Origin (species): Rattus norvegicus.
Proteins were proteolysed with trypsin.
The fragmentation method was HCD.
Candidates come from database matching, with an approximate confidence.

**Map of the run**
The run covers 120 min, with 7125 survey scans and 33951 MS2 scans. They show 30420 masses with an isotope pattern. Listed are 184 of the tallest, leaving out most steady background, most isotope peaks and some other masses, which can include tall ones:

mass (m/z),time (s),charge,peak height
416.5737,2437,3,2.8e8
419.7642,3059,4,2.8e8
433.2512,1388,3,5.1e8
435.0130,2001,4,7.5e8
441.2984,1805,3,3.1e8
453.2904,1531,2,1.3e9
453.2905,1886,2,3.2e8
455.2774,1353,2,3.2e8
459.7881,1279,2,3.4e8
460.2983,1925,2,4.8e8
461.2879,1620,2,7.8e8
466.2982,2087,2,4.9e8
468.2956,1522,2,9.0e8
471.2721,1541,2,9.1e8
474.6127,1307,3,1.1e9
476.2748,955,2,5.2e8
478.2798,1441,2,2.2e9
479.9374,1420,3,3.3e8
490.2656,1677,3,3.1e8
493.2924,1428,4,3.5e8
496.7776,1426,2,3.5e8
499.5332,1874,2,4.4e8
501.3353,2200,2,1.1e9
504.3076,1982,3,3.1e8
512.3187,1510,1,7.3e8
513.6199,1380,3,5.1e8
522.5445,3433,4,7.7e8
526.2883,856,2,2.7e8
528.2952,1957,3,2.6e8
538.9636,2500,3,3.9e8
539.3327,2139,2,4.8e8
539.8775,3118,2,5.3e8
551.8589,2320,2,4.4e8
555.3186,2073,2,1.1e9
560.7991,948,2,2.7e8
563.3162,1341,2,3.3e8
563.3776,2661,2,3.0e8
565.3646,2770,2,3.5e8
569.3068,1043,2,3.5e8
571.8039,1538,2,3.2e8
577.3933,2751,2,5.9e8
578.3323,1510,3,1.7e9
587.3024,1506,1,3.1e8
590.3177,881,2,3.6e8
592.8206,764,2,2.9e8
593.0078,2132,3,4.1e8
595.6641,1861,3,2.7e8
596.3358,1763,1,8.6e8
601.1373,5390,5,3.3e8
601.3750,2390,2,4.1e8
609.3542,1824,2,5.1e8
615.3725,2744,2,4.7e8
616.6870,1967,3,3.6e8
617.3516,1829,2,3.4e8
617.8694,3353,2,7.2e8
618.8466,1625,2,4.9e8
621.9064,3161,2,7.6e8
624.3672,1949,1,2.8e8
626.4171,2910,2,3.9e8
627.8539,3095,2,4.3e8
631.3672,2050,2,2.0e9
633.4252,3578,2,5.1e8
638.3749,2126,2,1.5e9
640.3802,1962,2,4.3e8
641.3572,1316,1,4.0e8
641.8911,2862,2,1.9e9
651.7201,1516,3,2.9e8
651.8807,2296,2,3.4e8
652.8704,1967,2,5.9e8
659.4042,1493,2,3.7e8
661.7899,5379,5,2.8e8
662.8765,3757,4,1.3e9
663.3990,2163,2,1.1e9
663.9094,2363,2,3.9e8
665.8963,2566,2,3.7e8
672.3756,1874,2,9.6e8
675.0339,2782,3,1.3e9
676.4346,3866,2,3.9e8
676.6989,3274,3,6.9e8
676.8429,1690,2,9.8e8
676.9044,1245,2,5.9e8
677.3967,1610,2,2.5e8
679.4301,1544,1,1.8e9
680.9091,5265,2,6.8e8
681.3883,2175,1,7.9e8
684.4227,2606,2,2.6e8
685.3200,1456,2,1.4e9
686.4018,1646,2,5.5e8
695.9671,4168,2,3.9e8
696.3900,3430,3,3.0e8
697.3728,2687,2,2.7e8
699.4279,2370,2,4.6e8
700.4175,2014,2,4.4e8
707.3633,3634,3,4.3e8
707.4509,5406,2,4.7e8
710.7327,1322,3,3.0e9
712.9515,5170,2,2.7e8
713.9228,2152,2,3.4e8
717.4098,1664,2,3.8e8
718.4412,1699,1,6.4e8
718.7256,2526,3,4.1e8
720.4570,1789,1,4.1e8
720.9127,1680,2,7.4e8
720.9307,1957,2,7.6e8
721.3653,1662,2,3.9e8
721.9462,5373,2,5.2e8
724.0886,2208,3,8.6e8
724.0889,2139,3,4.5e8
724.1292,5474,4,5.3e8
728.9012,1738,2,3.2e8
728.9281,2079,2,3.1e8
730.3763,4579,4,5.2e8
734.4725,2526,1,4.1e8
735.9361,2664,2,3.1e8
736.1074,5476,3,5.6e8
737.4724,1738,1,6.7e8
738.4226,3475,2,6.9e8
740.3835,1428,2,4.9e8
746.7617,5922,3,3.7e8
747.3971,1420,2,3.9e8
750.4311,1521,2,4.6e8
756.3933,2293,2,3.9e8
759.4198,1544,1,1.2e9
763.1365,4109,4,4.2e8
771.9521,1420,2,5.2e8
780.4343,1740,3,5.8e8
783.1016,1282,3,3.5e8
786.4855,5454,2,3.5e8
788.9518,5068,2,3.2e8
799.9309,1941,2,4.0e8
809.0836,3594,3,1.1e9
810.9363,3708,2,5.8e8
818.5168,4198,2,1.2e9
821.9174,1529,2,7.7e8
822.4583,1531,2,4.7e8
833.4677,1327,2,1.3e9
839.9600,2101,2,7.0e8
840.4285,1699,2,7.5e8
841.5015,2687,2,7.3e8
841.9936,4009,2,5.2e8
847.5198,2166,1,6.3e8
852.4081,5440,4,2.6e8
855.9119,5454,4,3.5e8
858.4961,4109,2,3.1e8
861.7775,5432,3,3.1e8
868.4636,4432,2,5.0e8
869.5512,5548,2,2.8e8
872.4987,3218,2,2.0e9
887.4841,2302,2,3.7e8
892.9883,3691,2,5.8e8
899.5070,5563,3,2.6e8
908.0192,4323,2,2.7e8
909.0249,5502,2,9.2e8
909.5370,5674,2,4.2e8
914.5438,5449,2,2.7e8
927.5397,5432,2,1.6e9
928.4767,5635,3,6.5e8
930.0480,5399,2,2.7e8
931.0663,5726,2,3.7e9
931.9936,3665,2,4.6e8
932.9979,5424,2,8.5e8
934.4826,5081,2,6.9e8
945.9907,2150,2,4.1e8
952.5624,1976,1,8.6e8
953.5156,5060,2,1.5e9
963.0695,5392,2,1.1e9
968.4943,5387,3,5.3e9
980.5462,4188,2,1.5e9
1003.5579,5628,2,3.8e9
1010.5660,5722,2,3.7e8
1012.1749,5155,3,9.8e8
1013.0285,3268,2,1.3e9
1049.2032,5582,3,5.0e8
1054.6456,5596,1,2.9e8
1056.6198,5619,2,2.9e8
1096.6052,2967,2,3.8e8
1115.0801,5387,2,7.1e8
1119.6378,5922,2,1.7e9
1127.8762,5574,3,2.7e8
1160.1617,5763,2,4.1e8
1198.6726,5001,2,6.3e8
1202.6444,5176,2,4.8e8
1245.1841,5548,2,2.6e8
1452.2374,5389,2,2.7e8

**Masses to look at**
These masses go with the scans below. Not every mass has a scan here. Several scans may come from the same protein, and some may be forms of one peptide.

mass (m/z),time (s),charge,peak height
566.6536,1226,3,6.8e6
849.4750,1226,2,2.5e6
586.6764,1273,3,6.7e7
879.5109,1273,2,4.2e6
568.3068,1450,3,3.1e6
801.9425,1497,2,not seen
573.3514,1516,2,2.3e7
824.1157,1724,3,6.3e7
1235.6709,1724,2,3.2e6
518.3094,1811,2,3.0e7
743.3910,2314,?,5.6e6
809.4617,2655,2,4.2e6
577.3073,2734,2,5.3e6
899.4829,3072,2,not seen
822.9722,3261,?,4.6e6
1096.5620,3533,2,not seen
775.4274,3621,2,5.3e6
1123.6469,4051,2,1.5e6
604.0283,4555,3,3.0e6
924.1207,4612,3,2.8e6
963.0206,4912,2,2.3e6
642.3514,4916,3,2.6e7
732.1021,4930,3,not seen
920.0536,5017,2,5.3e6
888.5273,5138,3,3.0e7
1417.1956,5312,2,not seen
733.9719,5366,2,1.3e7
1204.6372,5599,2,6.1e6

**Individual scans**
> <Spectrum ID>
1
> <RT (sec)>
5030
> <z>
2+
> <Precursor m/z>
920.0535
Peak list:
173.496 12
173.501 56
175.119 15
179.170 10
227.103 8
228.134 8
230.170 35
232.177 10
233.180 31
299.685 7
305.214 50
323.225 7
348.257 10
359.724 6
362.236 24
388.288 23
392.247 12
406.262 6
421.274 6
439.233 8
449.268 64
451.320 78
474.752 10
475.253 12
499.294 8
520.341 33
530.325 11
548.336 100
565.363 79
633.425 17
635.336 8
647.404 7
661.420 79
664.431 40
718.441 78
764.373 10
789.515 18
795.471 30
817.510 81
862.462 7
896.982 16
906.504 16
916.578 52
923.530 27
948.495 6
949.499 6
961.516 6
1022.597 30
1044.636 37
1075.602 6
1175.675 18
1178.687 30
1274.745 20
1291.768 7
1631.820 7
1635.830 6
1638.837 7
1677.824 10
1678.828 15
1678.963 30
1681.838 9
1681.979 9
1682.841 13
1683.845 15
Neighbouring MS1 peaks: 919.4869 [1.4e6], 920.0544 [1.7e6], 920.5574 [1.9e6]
Top hit: [+304.2071]-GSVIGVVQMVNK[+304.2071]
P(correct): 0.99
Source protein: cAMP and cAMP-inhibited cGMP 3',5'-cyclic phosphodiesterase 10A (Pde10a, Q9QYJ6)
What each peak is: 548.336 b3; 817.510 b6; 565.363 y2; 661.420 b4; 451.320 y1; 718.441 b5; 449.268 b2; 916.578 b7; 305.214 intact tag; 664.431 y3; 1044.636 b8; 520.341 a3; 795.471 y4; 1022.597 y6; 1178.687 y8; 923.530 y5; 362.236 b1; 1274.745 b10; 1175.675 b9; 789.515 a6; 633.425 a4; 906.504 y5-NH3; 530.325 b3-H2O; 228.134 internal VQ; 647.404 y3-NH3; 1291.768 y9; 421.274 a2

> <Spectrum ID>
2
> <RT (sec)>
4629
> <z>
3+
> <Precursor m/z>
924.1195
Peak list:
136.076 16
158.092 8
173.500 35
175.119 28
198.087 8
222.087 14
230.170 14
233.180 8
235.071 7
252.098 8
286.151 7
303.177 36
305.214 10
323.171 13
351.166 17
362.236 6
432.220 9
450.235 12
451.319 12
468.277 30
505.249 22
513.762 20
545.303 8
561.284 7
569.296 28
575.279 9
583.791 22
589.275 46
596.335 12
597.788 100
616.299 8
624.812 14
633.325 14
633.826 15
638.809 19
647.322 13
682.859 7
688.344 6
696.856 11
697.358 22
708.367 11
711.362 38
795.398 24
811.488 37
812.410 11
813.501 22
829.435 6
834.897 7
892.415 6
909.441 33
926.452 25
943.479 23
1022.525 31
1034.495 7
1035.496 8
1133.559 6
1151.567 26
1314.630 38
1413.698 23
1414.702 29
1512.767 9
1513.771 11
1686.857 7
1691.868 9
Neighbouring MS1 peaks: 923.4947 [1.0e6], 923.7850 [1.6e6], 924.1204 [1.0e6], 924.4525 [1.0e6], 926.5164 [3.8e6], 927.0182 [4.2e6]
Top hit: [+304.2071]-YQDTNM[+15.9949]QGVVYELNSYIEQR
P(correct): 0.90
Source protein: cAMP and cAMP-inhibited cGMP 3',5'-cyclic phosphodiesterase 10A (Pde10a, Q9QYJ6)
What each peak is: 1314.630 y10; 711.362 b3; 303.177 y2; 909.441 y7; 1022.525 y8; 468.277 b1; 1414.702 y11 M+1; 175.119 y1; 1151.567 y9; 926.452 b5; 795.398 y6; 1413.698 y11; 136.076 immonium Y; 596.335 b2; 708.367 y5; 1513.771 y12 M+1; 812.410 b4; 305.214 intact tag; 1512.767 y12; 432.220 y3; 545.303 y4; 158.092 y1-NH3; 286.151 y2-NH3; 892.415 y7-NH3; 1133.559 y9-H2O

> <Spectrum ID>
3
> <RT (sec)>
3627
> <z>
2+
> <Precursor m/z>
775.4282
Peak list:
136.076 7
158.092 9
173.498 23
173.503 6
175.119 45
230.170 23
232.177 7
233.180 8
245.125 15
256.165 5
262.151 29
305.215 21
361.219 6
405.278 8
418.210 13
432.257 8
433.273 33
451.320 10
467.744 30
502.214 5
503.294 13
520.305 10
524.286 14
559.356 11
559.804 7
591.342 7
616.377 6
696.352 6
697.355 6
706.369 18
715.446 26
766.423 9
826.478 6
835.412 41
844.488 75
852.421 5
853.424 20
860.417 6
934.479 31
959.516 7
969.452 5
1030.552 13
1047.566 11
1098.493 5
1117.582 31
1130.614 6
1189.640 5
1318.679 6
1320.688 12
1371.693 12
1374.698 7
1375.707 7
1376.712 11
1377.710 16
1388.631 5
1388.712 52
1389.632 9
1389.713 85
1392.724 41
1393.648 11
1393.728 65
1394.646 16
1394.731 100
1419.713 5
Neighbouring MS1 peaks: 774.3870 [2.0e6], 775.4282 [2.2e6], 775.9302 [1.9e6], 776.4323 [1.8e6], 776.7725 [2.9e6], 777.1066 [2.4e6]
Top hit: [+304.2071]-QSADEVLAAVSR
P(correct): 0.99
Source protein: Ectonucleoside triphosphate diphosphohydrolase 1 (Entpd1, P97687)
What each peak is: 844.488 y8; 175.119 y1; 835.412 b5; 433.273 b1; 934.479 b6; 1117.582 y11; 262.151 y2; 715.446 y7; 305.215 intact tag; 706.369 b4; 245.125 y2-NH3; 1030.552 y10; 503.294 y5; 1047.566 b7; 520.305 b2; 158.092 y1-NH3; 766.423 p-H2O++; 405.278 a1; 432.257 y4; 959.516 y9; 591.342 b3; 361.219 y3; 616.377 y6; 826.478 y8-H2O; 256.165 internal LAA; 1189.640 b9

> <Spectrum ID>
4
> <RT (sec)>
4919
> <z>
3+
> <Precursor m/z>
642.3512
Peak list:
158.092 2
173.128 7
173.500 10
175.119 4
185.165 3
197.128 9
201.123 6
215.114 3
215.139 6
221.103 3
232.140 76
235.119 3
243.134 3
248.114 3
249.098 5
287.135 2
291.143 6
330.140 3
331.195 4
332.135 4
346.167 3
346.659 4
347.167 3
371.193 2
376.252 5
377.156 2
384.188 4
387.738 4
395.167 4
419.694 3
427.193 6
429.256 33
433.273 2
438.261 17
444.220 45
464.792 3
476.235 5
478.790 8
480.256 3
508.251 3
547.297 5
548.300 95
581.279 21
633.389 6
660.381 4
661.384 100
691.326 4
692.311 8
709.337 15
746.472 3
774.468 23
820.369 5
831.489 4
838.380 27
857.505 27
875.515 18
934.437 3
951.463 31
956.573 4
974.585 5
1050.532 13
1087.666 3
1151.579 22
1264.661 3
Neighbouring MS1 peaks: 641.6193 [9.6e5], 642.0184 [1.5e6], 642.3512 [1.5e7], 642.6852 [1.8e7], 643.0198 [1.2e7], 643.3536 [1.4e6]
Top hit: [+304.2071]-AGDIITVLEQHPDGR
P(correct): 0.99
Source protein: Caskin-1 (Caskin1, Q8VHK2)
What each peak is: 661.384 b4; 548.300 b3; 232.140 y2; 444.220 y4; 951.463 y8; 838.380 y7; 857.505 b6-H2O; 774.468 b5; 1151.579 y10; 581.279 y5; 875.515 b6; 709.337 y6; 1050.532 y9; 197.128 internal IT-H2O; 692.311 y6-NH3; 173.128 internal TV-CO; 291.143 y5++; 201.123 internal TV; 427.193 y4-NH3; 633.389 a4; 215.139 internal IT; 974.585 b7; 376.252 b1; 820.369 y7-H2O; 476.235 y8++; 956.573 b7-H2O; 346.659 y6-NH3++; 395.167 internal EQH; 175.119 y1; 691.326 y6-H2O; 746.472 a5; 347.167 y3; 346.167 y6-H2O++; 243.134 internal LE; 1087.666 b8; 508.251 internal LEQH; 330.140 y3-NH3; 934.437 y8-NH3; 1264.661 y11; 419.694 y7++; 215.114 y2-NH3; 235.119 internal HP; 377.156 internal EQH-H2O; 158.092 y1-NH3; 371.193 internal LEQ; 433.273 b2

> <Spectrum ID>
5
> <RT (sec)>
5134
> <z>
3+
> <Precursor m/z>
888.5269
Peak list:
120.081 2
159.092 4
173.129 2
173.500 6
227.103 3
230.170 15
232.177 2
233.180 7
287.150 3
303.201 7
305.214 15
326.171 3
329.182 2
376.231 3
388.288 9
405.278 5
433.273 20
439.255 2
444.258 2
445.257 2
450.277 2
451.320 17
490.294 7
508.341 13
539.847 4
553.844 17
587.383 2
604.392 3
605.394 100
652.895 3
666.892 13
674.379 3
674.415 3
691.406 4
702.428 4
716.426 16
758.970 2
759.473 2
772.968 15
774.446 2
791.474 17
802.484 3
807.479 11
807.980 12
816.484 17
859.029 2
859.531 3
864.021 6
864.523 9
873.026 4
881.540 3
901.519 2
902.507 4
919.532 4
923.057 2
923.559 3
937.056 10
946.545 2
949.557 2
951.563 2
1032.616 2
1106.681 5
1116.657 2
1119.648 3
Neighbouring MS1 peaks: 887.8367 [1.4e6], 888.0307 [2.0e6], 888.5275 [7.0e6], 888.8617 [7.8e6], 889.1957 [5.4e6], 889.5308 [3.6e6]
Top hit: [+304.2071]-QGPSK[+304.2071]PEVLSIQWPGK[+304.2071]
P(correct): 0.99
Source protein: N-terminal EF-hand calcium-binding protein 1 (Necab1, Q9ESB5)
What each peak is: 605.394 y3; 433.273 b1; 791.474 y4; 553.844 b5++; 451.320 y1; 816.484 b10++; 716.426 b8++; 305.214 intact tag; 772.968 b9++; 666.892 b7++; 508.341 y2; 807.980 b10-H2O++ M+1; 807.479 b10-H2O++; 937.056 b12++; 864.523 b11-H2O++ M+1; 490.294 b2; 303.201 y3++; 864.021 b11-H2O++; 1106.681 b5; 405.278 a1; 159.092 immonium W; 902.507 y5-NH3; 873.026 b11++; 919.532 y5; 1119.648 y7; 326.171 internal PEV; 227.103 internal PE; 674.379 b4; 674.415 internal GPSK[+304.2071]; 774.446 y4-NH3; 439.255 internal PEVL; 1032.616 y6; 329.182 internal SIQ; 587.383 y3-H2O

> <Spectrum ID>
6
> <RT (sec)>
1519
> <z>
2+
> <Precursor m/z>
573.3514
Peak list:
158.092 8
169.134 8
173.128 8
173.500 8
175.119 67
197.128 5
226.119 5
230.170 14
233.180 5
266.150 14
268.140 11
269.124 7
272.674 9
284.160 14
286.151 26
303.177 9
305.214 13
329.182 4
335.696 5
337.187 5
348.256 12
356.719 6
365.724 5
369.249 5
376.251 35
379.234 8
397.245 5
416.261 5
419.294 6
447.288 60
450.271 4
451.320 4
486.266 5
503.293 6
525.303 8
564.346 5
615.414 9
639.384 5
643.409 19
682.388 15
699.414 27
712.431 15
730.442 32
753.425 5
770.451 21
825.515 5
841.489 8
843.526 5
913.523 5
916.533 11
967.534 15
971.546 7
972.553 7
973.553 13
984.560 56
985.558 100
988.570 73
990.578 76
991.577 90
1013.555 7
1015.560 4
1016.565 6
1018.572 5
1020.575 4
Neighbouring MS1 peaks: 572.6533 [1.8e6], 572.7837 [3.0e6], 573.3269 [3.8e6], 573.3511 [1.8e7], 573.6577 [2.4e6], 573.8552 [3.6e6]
Top hit: [+304.2071]-AAPVSIQR
P(correct): 0.80
Alternatives: [+304.2071]-AAPVSLQR 0.20
Source protein: LIM and SH3 domain protein 1 (Lasp1, Q99MZ8) (or a close relative)
What each peak is under the best match: 175.119 y1; 447.288 b2; 376.251 b1; 730.442 b5; 699.414 y6; 286.151 y2-NH3; 770.451 y7; 643.409 b4; 682.388 y6-NH3; 712.431 b5-H2O; 284.160 internal PVS; 266.150 internal PVS-H2O; 305.214 intact tag; 348.256 a1; 303.177 y2; 615.414 a4; 158.092 y1-NH3; 525.303 internal PVSIQ; 503.293 y4; 419.294 a2; 825.515 b6-H2O; 486.266 y4-NH3; 753.425 y7-NH3; 564.346 p-H2O++; 416.261 y3; 843.526 b6; 397.245 internal PVSI; 329.182 internal SIQ

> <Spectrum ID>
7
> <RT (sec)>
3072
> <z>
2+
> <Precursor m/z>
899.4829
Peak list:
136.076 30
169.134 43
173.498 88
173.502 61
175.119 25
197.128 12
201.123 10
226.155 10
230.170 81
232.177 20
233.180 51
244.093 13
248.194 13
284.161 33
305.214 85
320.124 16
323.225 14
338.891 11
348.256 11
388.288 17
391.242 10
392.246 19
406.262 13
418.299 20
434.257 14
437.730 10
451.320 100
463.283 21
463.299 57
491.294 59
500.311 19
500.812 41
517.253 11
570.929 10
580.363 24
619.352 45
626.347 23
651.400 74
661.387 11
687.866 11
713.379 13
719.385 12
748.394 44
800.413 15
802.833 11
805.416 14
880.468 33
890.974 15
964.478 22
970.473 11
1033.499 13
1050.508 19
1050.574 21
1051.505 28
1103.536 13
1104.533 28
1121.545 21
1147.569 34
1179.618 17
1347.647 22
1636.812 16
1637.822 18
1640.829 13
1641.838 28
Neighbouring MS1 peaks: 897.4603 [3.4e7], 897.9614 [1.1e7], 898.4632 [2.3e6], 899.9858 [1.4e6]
Top hit: [+304.2071]-WQEGLNDAEK[+304.2071]
P(correct): 0.99
Source protein: Transcriptional regulator ATRX (Atrx, A0A8I6GFB1)
What each peak is: 451.320 y1; 305.214 intact tag; 651.400 y3; 491.294 b1; 463.299 a1; 619.352 b2; 748.394 b3; 1147.569 b7; 880.468 y5; 580.363 y2; 1347.647 b9; 1050.574 y7; 1179.618 y8; 890.974 p-NH3++; 805.416 b4

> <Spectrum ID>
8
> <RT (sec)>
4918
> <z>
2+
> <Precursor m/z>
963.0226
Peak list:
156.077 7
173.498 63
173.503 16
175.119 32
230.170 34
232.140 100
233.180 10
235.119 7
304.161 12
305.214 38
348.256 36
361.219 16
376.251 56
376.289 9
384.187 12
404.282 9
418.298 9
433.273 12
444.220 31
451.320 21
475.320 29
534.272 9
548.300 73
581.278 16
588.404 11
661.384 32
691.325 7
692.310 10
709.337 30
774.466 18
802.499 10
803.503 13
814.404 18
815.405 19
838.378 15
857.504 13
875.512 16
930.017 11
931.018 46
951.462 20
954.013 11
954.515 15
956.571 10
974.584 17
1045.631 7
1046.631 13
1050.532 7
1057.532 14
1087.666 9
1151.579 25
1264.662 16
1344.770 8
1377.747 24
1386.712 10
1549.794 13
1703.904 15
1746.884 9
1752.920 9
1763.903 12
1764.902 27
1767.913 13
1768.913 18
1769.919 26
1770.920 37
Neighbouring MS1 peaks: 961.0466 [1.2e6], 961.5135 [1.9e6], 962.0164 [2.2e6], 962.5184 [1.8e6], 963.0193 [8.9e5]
Same neutral mass as scan 4, in a different charge state and at about the same time. Shared peaks include scan 4's y4, y5, y6, y7, y8, y9, y10 and y11.
Top hit: [+304.2071]-AGDIITVLEQHPDGR
P(correct): 0.99
Source protein: Caskin-1 (Caskin1, Q8VHK2)
What each peak is: 232.140 y2; 548.300 b3; 376.251 b1; 305.214 intact tag; 348.256 a1; 661.384 b4; 175.119 y1; 444.220 y4; 709.337 y6; 1151.579 y10; 1377.747 y12; 951.462 y8; 774.466 b5; 974.584 b7; 1264.662 y11; 581.278 y5; 875.512 b6; 838.378 y7; 954.515 p-NH3++; 1549.794 y14; 857.504 b6-H2O; 433.273 b2; 954.013 p-H2O++; 956.571 b7-H2O; 692.310 y6-NH3; 1087.666 b8; 1344.770 b10; 235.119 internal HP; 691.325 y6-H2O; 1050.532 y9

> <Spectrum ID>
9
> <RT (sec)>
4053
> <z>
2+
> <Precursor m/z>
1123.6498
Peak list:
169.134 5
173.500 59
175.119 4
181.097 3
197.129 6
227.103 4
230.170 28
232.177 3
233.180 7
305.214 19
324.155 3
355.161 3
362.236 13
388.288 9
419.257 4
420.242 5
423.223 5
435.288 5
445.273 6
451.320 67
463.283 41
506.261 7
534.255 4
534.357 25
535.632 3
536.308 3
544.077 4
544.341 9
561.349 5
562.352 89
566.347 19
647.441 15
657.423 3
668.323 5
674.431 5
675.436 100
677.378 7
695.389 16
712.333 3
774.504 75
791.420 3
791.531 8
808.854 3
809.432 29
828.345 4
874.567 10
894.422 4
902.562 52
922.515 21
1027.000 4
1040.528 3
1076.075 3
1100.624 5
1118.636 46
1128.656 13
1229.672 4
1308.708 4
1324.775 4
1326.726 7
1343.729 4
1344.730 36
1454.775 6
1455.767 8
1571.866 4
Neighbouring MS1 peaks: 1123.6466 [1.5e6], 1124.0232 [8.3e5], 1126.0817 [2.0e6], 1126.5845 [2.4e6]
Top hit: [+304.2071]-GTVIVQPEPVLNEDK[+304.2071]
P(correct): 0.99
Source protein: Transcriptional regulator ATRX (Atrx, A0A8I6GFB1)
What each peak is: 675.436 b4; 562.352 b3; 774.504 b5; 451.320 y1; 902.562 b6; 1118.636 y7; 463.283 b2; 1344.730 y9; 809.432 y4; 534.357 a3; 922.515 y5; 566.347 y2; 305.214 intact tag; 695.389 y3; 647.441 a4; 362.236 b1; 1128.656 b8; 874.567 a6; 544.341 b3-H2O; 1455.767 y10-NH3; 677.378 y3-H2O; 1326.726 y9-H2O; 197.129 internal PV; 445.273 b2-H2O; 1454.775 y10-H2O; 169.134 internal PV-CO; 1100.624 y7-H2O; 423.223 internal PEPV; 435.288 a2; 668.323 internal PVLNED; 227.103 internal PE; 1571.866 y11; 1229.672 y8-H2O; 1324.775 b10; 536.308 internal PEPVL; 657.423 b4-H2O; 355.161 internal QPE; 324.155 internal PEP; 791.420 y4-H2O

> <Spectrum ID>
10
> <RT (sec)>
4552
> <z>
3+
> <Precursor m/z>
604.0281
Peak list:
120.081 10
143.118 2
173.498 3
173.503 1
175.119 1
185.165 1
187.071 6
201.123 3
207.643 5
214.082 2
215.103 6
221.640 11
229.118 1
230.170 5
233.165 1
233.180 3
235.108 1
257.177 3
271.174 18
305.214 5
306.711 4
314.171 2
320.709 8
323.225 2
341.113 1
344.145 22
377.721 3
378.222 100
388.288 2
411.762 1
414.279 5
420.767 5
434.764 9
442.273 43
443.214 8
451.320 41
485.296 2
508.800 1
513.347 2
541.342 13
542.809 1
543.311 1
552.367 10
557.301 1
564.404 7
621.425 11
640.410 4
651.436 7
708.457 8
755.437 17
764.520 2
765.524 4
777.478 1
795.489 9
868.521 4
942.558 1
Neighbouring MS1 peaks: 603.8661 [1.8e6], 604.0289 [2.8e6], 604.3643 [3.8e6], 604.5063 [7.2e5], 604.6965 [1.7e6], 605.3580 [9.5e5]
Top hit: [+304.2071]-HVVDLFSSGIK[+304.2071]
P(correct): 0.99
Source protein: Probable N-acetyltransferase family 8 member 5 (Nat8f5, Q9QXS7)
What each peak is: 378.222 b4++; 442.273 b1; 451.320 y1; 271.174 b2++; 755.437 b4; 541.342 b2; 221.640 b1++; 621.425 y3; 120.081 immonium F; 795.489 y5; 434.764 b5++; 708.457 y4; 320.709 b3++; 564.404 y2; 215.103 internal VD; 305.214 intact tag; 414.279 a1; 640.410 b3; 868.521 b5; 201.123 internal DL-CO; 513.347 a2; 314.171 internal VVD; 235.108 internal FS; 543.311 b7-H2O++ M+1; 542.809 b7-H2O++; 229.118 internal DL; 942.558 y6; 777.478 y5-H2O

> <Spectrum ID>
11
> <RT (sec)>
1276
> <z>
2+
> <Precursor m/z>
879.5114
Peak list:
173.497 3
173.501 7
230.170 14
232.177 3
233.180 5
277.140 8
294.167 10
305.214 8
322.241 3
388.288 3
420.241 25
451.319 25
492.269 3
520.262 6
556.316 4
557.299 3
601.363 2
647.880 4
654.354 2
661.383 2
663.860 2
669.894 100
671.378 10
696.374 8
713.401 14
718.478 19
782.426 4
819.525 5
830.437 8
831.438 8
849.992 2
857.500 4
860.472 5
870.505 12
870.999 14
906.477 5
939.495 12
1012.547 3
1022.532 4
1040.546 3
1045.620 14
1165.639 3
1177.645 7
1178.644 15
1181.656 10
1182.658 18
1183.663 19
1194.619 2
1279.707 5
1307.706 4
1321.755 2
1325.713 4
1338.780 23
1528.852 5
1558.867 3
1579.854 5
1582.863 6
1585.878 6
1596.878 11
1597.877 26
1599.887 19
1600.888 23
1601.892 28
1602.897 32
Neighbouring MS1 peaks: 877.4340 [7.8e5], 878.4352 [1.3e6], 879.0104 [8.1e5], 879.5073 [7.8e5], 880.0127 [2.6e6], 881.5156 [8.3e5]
Top hit: [+304.2071]-DHRPETPGIK[+304.2071]
P(correct): 0.99
Source protein: Pleckstrin and Sec7 domain containing 3 (Psd3, A0A8I5Y8H6)
What each peak is: 669.894 y9++; 420.241 b1; 451.319 y1; 1338.780 y9; 718.478 y4; 1045.620 y7; 713.401 b3; 870.999 p-NH3++; 870.505 p-H2O++; 939.495 b5; 294.167 internal HR; 305.214 intact tag; 696.374 b3-NH3; 520.262 internal HRPE; 819.525 y5; 1279.707 a9; 1307.706 b9; 1022.532 b6-H2O; 1040.546 b6; 557.299 b2; 1012.547 a6; 601.363 y8++; 1194.619 b8; 1321.755 y9-NH3; 661.383 y9-NH3++; 654.354 b9++

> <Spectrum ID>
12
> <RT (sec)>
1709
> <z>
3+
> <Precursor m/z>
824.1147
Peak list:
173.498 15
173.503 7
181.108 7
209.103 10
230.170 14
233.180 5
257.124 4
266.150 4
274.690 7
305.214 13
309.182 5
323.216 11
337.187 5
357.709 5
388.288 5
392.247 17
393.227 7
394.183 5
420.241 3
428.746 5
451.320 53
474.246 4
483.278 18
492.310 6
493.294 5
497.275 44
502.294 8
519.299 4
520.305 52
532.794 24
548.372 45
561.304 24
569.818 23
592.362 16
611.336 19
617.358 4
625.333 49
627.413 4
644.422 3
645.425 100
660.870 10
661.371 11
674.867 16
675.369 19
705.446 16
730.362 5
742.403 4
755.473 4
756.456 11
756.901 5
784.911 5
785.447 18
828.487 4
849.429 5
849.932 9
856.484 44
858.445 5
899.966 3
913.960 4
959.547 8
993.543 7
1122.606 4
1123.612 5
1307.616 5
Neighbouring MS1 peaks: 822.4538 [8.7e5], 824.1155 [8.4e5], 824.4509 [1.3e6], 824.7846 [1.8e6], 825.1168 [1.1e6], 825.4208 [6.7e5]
Top hit: [+304.2071]-SQPPAAHAGQVYGEQPPK[+304.2071]
P(correct): 0.99
Source protein: Caskin-1 (Caskin1, Q8VHK2)
What each peak is: 645.425 y3; 451.320 y1; 520.305 b2; 625.333 b10++; 548.372 y2; 497.275 b7++; 856.484 b6; 532.794 b8++; 561.304 b9++; 675.369 y9++; 785.447 b5; 392.247 b1; 674.867 b11++; 305.214 intact tag; 323.216 y3++; 756.456 y4-NH3; 209.103 internal AH; 849.932 b14++ M+1; 959.547 y6; 502.294 b2-H2O; 181.108 internal AH-CO; 274.690 y2++; 993.543 b7; 492.310 a2; 394.183 internal HAGQ; 784.911 b13++; 337.187 internal PPAA; 849.429 b14++; 1123.612 y7 M+1; 266.150 internal PPA; 755.473 y4-H2O; 627.413 y3-H2O; 474.246 internal PPAAH; 257.124 internal AGQ; 828.487 a6; 1122.606 y7; 617.358 b3

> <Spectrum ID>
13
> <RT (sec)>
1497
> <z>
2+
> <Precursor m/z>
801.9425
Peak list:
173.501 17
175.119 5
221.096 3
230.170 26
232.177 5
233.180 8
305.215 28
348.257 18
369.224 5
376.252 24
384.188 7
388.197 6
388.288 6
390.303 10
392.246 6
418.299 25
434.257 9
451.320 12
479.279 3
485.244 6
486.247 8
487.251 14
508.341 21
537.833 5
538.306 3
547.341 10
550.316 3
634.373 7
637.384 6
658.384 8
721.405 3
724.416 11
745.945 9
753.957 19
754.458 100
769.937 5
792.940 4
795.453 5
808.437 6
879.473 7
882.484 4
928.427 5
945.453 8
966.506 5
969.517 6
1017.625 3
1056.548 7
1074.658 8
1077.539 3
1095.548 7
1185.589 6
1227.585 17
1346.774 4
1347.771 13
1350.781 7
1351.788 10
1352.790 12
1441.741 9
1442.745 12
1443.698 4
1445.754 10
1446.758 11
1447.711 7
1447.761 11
Top hit: [+304.2071]-LESSSASEGK[+304.2071]
P(correct): 0.99
Source protein: Caskin-1 (Caskin1, Q8VHK2)
What each peak is: 305.215 intact tag; 418.299 b1; 508.341 y2; 451.320 y1; 724.416 y4; 390.303 a1; 547.341 b2; 1095.548 b8; 1056.548 y8; 879.473 b6; 634.373 b3; 969.517 y7; 637.384 y3; 1185.589 y9; 808.437 b5; 795.453 y5; 966.506 b7; 882.484 y6; 792.940 p-H2O++; 1077.539 b8-H2O; 721.405 b4

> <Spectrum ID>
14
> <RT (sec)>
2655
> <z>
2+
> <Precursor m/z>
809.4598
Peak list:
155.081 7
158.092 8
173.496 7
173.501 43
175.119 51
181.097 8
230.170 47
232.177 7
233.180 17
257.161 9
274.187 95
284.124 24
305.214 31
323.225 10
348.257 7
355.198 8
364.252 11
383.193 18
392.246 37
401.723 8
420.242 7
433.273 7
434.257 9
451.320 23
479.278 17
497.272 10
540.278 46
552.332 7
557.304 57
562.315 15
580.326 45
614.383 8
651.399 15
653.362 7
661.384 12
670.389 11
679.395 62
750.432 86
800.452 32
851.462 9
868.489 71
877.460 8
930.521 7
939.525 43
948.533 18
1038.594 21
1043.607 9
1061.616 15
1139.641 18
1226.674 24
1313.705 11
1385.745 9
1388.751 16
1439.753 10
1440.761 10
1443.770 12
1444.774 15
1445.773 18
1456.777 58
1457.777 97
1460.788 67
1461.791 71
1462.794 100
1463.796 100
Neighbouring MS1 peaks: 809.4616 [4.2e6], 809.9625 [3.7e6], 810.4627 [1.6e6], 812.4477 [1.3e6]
Top hit: [+304.2071]-SSTVAPTLPGEVR
P(correct): 0.99
Source protein: Ceruloplasmin (Cp, P13635)
What each peak is: 274.187 y2; 750.432 b5; 868.489 y8; 679.395 b4; 557.304 y5; 175.119 y1; 540.278 y5-NH3; 580.326 b3; 939.525 y9; 392.246 b1; 800.452 p-H2O++; 305.214 intact tag; 284.124 internal PGE; 1226.674 y12; 1038.594 y10; 948.533 b7; 1139.641 y11; 383.193 internal PGEV; 479.278 b2; 651.399 a4; 562.315 b3-H2O; 1061.616 b8; 661.384 b4-H2O; 364.252 a1; 670.389 y6; 257.161 y2-NH3; 1043.607 b8-H2O; 851.462 y8-NH3; 158.092 y1-NH3; 653.362 y6-NH3; 155.081 internal PG; 552.332 a3; 930.521 b7-H2O

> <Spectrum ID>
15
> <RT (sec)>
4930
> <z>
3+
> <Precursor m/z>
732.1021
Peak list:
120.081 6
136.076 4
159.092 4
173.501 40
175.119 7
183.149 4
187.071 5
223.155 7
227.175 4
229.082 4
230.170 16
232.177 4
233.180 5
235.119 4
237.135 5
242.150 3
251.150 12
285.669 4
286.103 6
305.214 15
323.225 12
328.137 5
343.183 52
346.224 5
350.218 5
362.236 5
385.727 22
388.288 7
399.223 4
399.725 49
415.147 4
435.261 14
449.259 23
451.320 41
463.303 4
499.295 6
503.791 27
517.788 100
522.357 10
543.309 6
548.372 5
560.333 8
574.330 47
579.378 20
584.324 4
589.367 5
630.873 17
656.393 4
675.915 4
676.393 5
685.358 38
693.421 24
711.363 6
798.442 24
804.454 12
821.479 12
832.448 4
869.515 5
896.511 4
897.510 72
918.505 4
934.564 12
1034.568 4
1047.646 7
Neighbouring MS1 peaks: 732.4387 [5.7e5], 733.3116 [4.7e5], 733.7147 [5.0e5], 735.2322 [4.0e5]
Top hit: [+304.2071]-GHADIVHLLLQNGAK[+304.2071]
P(correct): 0.99
Source protein: Kinase D-interacting substrate of 220 kDa (Kidins220, Q9EQG6)
What each peak is: 517.788 b7++; 897.510 b6; 343.183 b4++; 399.725 b5++; 574.330 b8++; 451.320 y1; 685.358 b4; 798.442 b5; 693.421 y4; 449.259 b6++; 579.378 y3; 630.873 b9++; 305.214 intact tag; 934.564 y6; 821.479 y5; 804.454 y5-NH3; 251.150 internal HL; 522.357 y2; 1047.646 y7; 223.155 internal HL-CO; 499.295 b2; 869.515 a6; 187.071 internal AD; 237.135 internal VH; 350.218 internal IVH; 362.236 b1; 676.393 y4-NH3; 463.303 internal IVHL; 227.175 internal LL; 285.669 b3++; 1034.568 b7; 399.223 internal ADIV; 242.150 internal LQ

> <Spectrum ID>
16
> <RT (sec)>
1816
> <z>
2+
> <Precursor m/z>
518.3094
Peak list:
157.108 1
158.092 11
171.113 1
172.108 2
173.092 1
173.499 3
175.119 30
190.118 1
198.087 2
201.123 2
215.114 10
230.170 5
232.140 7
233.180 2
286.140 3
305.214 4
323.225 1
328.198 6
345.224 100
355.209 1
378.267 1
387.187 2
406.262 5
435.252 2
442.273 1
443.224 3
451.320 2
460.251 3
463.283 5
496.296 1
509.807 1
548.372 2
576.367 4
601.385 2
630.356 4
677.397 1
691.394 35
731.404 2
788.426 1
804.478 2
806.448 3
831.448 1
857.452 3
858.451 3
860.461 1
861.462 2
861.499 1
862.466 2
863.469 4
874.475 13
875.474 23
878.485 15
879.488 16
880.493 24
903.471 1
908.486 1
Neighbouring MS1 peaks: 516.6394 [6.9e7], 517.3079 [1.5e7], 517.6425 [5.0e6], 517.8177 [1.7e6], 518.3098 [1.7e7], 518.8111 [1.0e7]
Top hit: [+304.2071]-TGLDIGR
P(correct): 0.99
Source protein: Mitochondrial transcription rescue factor 1 (Mtres1, A0A8I6A8Y4)
What each peak is: 345.224 y3; 691.394 b4; 175.119 y1; 158.092 y1-NH3; 215.114 y2-NH3; 232.140 y2; 328.198 y3-NH3; 463.283 b2; 406.262 b1; 305.214 intact tag; 576.367 b3; 630.356 y6; 443.224 y4-NH3; 286.140 internal GLD; 460.251 y4; 548.372 a3; 804.478 b5; 171.113 internal GL; 861.499 b6; 378.267 a1; 157.108 y1-H2O

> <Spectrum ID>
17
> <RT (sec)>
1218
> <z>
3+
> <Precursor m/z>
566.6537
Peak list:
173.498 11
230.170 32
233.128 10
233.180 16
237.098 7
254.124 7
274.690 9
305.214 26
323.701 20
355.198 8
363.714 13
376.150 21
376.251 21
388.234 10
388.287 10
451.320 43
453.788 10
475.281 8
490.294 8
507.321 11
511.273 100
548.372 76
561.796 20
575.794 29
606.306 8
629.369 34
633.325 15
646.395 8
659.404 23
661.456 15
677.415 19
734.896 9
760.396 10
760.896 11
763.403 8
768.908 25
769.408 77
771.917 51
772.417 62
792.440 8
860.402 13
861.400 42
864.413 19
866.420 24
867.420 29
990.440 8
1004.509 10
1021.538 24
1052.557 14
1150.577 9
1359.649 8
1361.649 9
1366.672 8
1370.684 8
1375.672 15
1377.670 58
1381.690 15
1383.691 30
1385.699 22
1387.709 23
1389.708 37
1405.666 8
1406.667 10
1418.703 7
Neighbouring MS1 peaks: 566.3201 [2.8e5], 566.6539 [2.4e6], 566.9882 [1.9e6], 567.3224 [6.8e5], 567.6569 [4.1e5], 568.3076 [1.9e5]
Top hit: [+304.2071]-ANRPYDEPK[+304.2071]
P(correct): 0.99
Source protein: Calretinin (Calb2, P47728)
What each peak is: 511.273 b6++; 548.372 y2; 451.320 y1; 629.369 b3-NH3; 575.794 b7++; 305.214 intact tag; 1021.538 b6; 659.404 y3-H2O; 376.150 internal PYD; 376.251 b1; 323.701 b3++; 677.415 y3; 1052.557 y6; 363.714 b4-NH3++; 1004.509 b6-NH3; 274.690 y2++; 1150.577 b7; 646.395 b3; 792.440 y4; 490.294 b2

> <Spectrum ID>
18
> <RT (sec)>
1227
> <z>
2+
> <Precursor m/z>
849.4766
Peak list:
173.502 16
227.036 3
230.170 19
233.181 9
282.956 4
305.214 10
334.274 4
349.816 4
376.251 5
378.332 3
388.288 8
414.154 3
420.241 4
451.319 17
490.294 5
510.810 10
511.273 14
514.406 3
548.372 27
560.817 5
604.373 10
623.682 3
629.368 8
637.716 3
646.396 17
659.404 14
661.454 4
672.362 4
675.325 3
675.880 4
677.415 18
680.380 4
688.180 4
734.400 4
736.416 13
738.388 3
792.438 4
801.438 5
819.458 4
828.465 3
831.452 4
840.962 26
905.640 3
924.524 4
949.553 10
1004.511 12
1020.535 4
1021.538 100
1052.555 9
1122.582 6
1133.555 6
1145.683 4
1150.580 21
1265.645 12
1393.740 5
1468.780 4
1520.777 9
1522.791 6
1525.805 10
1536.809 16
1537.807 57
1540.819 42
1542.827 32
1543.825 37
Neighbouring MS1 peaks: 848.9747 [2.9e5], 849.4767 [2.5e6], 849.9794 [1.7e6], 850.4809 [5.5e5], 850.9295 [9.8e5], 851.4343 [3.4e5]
Same neutral mass as scan 17, in a different charge state and at about the same time. Recurring here: scan 17's b6, b6++, b7, y1, y2, y3, y4 and y6.
Top hit: [+304.2071]-ANRPYDEPK[+304.2071]
P(correct): 0.99
Source protein: Calretinin (Calb2, P47728)
What each peak is: 1021.538 b6; 548.372 y2; 840.962 p-NH3++; 1150.580 b7; 677.415 y3; 451.319 y1; 646.396 b3; 511.273 b6++; 659.404 y3-H2O; 1004.511 b6-NH3; 305.214 intact tag; 1052.555 y6; 629.368 b3-NH3; 1122.582 a7; 1133.555 b7-NH3; 376.251 b1; 490.294 b2; 792.438 y4

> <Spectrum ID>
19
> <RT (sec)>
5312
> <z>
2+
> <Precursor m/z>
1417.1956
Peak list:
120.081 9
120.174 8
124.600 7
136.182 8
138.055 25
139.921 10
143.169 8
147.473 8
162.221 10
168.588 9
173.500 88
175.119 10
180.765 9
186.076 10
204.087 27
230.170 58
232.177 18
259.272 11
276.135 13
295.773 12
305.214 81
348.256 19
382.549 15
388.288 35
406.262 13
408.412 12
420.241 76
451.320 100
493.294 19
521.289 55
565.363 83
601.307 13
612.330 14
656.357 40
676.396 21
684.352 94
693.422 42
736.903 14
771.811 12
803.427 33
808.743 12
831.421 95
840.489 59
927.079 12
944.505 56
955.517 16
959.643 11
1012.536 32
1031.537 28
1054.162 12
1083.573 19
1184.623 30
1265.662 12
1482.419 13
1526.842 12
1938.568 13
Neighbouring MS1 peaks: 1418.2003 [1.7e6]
Top hit: [+304.2071]-DTYFLSSEEC[+57.0215]ITAGDFQNK[+304.2071]
P(correct): 0.99
Source protein: Nuclear protein localization protein 4 homolog (Nploc4, Q9ES54)
What each peak is: 451.320 y1; 831.421 b4; 684.352 b3; 565.363 y2; 305.214 intact tag; 420.241 b1; 840.489 y4; 944.505 b5; 521.289 b2; 693.422 y3; 656.357 a3; 803.427 a4; 1012.536 y6; 1184.623 y8; 1031.537 b6; 676.396 y3-NH3; 1083.573 y7; 493.294 a2; 955.517 y5; 276.135 internal FQ; 120.081 immonium F

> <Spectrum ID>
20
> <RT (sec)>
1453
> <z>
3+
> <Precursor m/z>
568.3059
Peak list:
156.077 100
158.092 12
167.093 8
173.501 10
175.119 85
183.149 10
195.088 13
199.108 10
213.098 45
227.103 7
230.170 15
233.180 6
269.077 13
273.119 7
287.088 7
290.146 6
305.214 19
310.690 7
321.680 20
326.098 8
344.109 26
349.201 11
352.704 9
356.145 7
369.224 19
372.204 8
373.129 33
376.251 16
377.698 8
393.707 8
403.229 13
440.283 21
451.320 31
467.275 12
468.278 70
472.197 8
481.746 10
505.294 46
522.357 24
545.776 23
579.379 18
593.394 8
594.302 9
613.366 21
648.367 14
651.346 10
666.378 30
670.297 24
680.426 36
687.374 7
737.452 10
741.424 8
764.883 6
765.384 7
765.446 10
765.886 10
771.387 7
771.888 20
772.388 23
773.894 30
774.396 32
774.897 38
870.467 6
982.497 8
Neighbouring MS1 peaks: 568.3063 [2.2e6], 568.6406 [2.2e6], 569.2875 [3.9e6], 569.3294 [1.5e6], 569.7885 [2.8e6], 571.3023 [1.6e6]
Top hit: [+304.2071]-AGRDEEQPLLDR
P(correct): 0.99
Source protein: Sad1 and UNC84 domain containing 1 (Sun1, A0A8I6APF3)
What each peak is: 175.119 y1; 545.776 b7++; 613.366 y5; 305.214 intact tag; 376.251 b1; 403.229 y3; 158.092 y1-NH3; 481.746 b6++; 352.704 b4++; 594.302 b8++; 741.424 y6; 273.119 y2-NH3; 687.374 b4-NH3; 870.467 y7; 290.146 y2

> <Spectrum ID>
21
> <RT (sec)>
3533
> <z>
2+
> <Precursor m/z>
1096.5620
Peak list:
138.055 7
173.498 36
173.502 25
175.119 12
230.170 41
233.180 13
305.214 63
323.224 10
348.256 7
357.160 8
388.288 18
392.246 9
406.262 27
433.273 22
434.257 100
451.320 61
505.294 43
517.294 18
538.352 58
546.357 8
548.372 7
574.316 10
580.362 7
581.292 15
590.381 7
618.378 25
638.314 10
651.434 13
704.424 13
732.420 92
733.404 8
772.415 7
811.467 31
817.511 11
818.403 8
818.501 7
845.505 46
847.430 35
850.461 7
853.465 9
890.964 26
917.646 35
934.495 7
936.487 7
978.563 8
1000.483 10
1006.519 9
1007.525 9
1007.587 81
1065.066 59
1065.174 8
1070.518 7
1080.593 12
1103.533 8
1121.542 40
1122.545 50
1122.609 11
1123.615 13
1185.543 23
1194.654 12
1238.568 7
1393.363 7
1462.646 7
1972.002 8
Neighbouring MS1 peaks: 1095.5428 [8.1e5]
Top hit: [+304.2071]-EM[+15.9949]GPTYADPVC[+57.0215]LSK[+304.2071]
P(correct): 0.99
Source protein: Ceruloplasmin (Cp, P13635)
What each peak is: 434.257 b1; 1007.587 y6; 305.214 intact tag; 451.320 y1; 538.352 y2; 1122.545 b8-CH4SO M+1; 1121.542 b8-CH4SO; 811.467 y4; 406.262 a1; 1185.543 b8; 517.294 b2-CH4SO; 581.292 b2; 1123.615 y7 M+1; 651.434 y3; 1122.609 y7; 638.314 b3; 574.316 b3-CH4SO; 1007.525 b7-CH4SO M+1; 1006.519 b7-CH4SO; 357.160 internal PVC[+57.0215]; 818.403 b5-H2O; 772.415 b5-CH4SO; 1070.518 b7

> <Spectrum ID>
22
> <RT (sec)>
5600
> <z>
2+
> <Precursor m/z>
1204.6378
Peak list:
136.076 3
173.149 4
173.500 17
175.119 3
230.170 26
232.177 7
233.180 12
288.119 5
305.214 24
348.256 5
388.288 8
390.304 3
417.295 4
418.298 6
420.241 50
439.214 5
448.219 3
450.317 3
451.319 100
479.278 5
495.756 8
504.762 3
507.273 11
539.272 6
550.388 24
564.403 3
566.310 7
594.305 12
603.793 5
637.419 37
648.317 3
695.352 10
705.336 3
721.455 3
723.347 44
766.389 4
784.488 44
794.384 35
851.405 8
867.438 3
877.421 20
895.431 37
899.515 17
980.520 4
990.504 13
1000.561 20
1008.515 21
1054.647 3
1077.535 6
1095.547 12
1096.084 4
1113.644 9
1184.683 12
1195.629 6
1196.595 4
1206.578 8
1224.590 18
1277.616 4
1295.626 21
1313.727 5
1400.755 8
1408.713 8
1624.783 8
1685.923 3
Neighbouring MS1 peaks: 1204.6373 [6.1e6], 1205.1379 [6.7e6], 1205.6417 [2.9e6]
Top hit: [+304.2071]-DSSEATLSEALTDFSVK[+304.2071]
P(correct): 0.99
Source protein: Plasma protease C1 inhibitor (Serping1, Q6P734)
What each peak is: 451.319 y1; 420.241 b1; 784.488 y4; 723.347 b4; 637.419 y3; 895.431 b6; 794.384 b5; 550.388 y2; 305.214 intact tag; 1008.515 b7; 1295.626 b10; 1000.561 y6; 877.421 b6-H2O; 1224.590 b9; 899.515 y5; 990.504 b7-H2O; 594.305 b3; 1095.547 b8; 1184.683 y8; 507.273 b2; 695.352 a4; 1113.644 y7; 1408.713 b11; 1624.783 b13; 1206.578 b9-H2O; 1400.755 y10; 566.310 a3; 1077.535 b8-H2O; 1195.629 p-H2O++; 1313.727 y9; 479.278 a2; 288.119 internal SEA; 980.520 a7; 766.389 a5; 1196.595 a9; 1277.616 b10-H2O; 705.336 b4-H2O; 867.438 a6; 1685.923 y13

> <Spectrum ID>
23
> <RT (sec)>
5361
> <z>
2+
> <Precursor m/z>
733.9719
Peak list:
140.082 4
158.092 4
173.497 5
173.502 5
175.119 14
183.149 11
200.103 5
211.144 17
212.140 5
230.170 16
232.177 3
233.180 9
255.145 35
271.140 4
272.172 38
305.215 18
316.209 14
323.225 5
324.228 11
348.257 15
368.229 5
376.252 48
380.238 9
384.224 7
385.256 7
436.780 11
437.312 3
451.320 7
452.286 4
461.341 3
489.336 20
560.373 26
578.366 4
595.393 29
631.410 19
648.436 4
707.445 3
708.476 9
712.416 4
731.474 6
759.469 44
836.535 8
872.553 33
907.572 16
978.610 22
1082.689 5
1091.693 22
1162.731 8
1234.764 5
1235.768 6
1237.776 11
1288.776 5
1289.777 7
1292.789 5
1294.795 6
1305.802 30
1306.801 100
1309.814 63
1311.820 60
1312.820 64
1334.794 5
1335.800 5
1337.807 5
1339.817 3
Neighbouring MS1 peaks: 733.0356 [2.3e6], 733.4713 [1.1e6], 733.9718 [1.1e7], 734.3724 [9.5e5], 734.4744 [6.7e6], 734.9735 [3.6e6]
Top hit: [+304.2071]-ALAAQLPLIPR
P(correct): 0.99
Source protein: Oxaloacetate tautomerase Fahd2a, mitochondrial (Fahd2a, B2RYW9)
What each peak is: 376.252 b1; 759.469 b5; 272.172 y2; 255.145 y2-NH3; 872.553 b6; 595.393 y5; 560.373 b3; 1091.693 y10; 978.610 y9; 489.336 b2; 631.410 b4; 305.215 intact tag; 211.144 internal LP; 907.572 y8; 348.257 a1; 175.119 y1; 183.149 internal LP-CO; 324.228 internal LPL; 708.476 y6; 836.535 y7; 385.256 y3; 384.224 internal LAAQ; 731.474 a5; 1082.689 b8; 200.103 internal AQ; 368.229 y3-NH3; 578.366 y5-NH3; 158.092 y1-NH3; 452.286 internal QLPL; 271.140 internal AAQ; 461.341 a2; 437.312 internal LPLI

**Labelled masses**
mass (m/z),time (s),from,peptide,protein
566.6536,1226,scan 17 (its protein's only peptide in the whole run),[+304.2071]-ANRPYDEPK[+304.2071],Calb2 (rests on one peptide)
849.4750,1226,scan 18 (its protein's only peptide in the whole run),[+304.2071]-ANRPYDEPK[+304.2071],Calb2 (rests on one peptide)
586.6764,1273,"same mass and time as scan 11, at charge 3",[+304.2071]-DHRPETPGIK[+304.2071],Psd3
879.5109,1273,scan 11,[+304.2071]-DHRPETPGIK[+304.2071],Psd3
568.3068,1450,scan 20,[+304.2071]-AGRDEEQPLLDR,Sun1
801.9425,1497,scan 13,[+304.2071]-LESSSASEGK[+304.2071],Caskin1
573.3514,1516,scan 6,[+304.2071]-AAPVSIQR (I or L uncertain),Lasp1 (or a close relative)
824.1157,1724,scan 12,[+304.2071]-SQPPAAHAGQVYGEQPPK[+304.2071],Caskin1
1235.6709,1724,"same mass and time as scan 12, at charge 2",[+304.2071]-SQPPAAHAGQVYGEQPPK[+304.2071],Caskin1
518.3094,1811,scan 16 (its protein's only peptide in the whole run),[+304.2071]-TGLDIGR,Mtres1 (rests on one peptide)
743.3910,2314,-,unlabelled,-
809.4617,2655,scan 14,[+304.2071]-SSTVAPTLPGEVR,Cp
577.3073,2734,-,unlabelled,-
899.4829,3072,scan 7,[+304.2071]-WQEGLNDAEK[+304.2071],Atrx
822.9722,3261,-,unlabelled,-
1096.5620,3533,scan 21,[+304.2071]-EM[+15.9949]GPTYADPVC[+57.0215]LSK[+304.2071],Cp
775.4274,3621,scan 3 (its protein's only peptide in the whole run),[+304.2071]-QSADEVLAAVSR,Entpd1 (rests on one peptide)
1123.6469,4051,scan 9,[+304.2071]-GTVIVQPEPVLNEDK[+304.2071],Atrx
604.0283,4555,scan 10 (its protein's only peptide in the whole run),[+304.2071]-HVVDLFSSGIK[+304.2071],Nat8f5 (rests on one peptide)
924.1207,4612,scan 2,[+304.2071]-YQDTNM[+15.9949]QGVVYELNSYIEQR,Pde10a
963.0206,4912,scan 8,[+304.2071]-AGDIITVLEQHPDGR,Caskin1
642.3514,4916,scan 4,[+304.2071]-AGDIITVLEQHPDGR,Caskin1
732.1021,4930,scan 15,[+304.2071]-GHADIVHLLLQNGAK[+304.2071],Kidins220
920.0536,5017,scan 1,[+304.2071]-GSVIGVVQMVNK[+304.2071],Pde10a
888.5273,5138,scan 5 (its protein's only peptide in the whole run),[+304.2071]-QGPSK[+304.2071]PEVLSIQWPGK[+304.2071],Necab1 (rests on one peptide)
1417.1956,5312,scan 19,[+304.2071]-DTYFLSSEEC[+57.0215]ITAGDFQNK[+304.2071],Nploc4
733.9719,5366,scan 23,[+304.2071]-ALAAQLPLIPR,Fahd2a
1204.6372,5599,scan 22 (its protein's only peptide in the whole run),[+304.2071]-DSSEATLSEALTDFSVK[+304.2071],Serping1 (rests on one peptide)

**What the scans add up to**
- Scans 1 and 2: 2 peptides of cAMP and cAMP-inhibited cGMP 3',5'-cyclic phosphodiesterase 10A (Pde10a, Q9QYJ6). These scans cover residues 76-95 and 386-397 of its 794 residues.
- Scans 4, 8, 12 and 13: 3 peptides of Caskin-1 (Caskin1, Q8VHK2). These scans cover residues 305-319, 446-463 and 465-474 of its 1430 residues.
- Scans 7 and 9: 2 peptides of Transcriptional regulator ATRX (Atrx, A0A8I6GFB1). These scans cover residues 123-137 and 1619-1628 of its 2471 residues.
- Scans 14 and 21: 2 peptides of Ceruloplasmin (Cp, P13635). These scans cover residues 518-531 and 837-849 of its 1059 residues.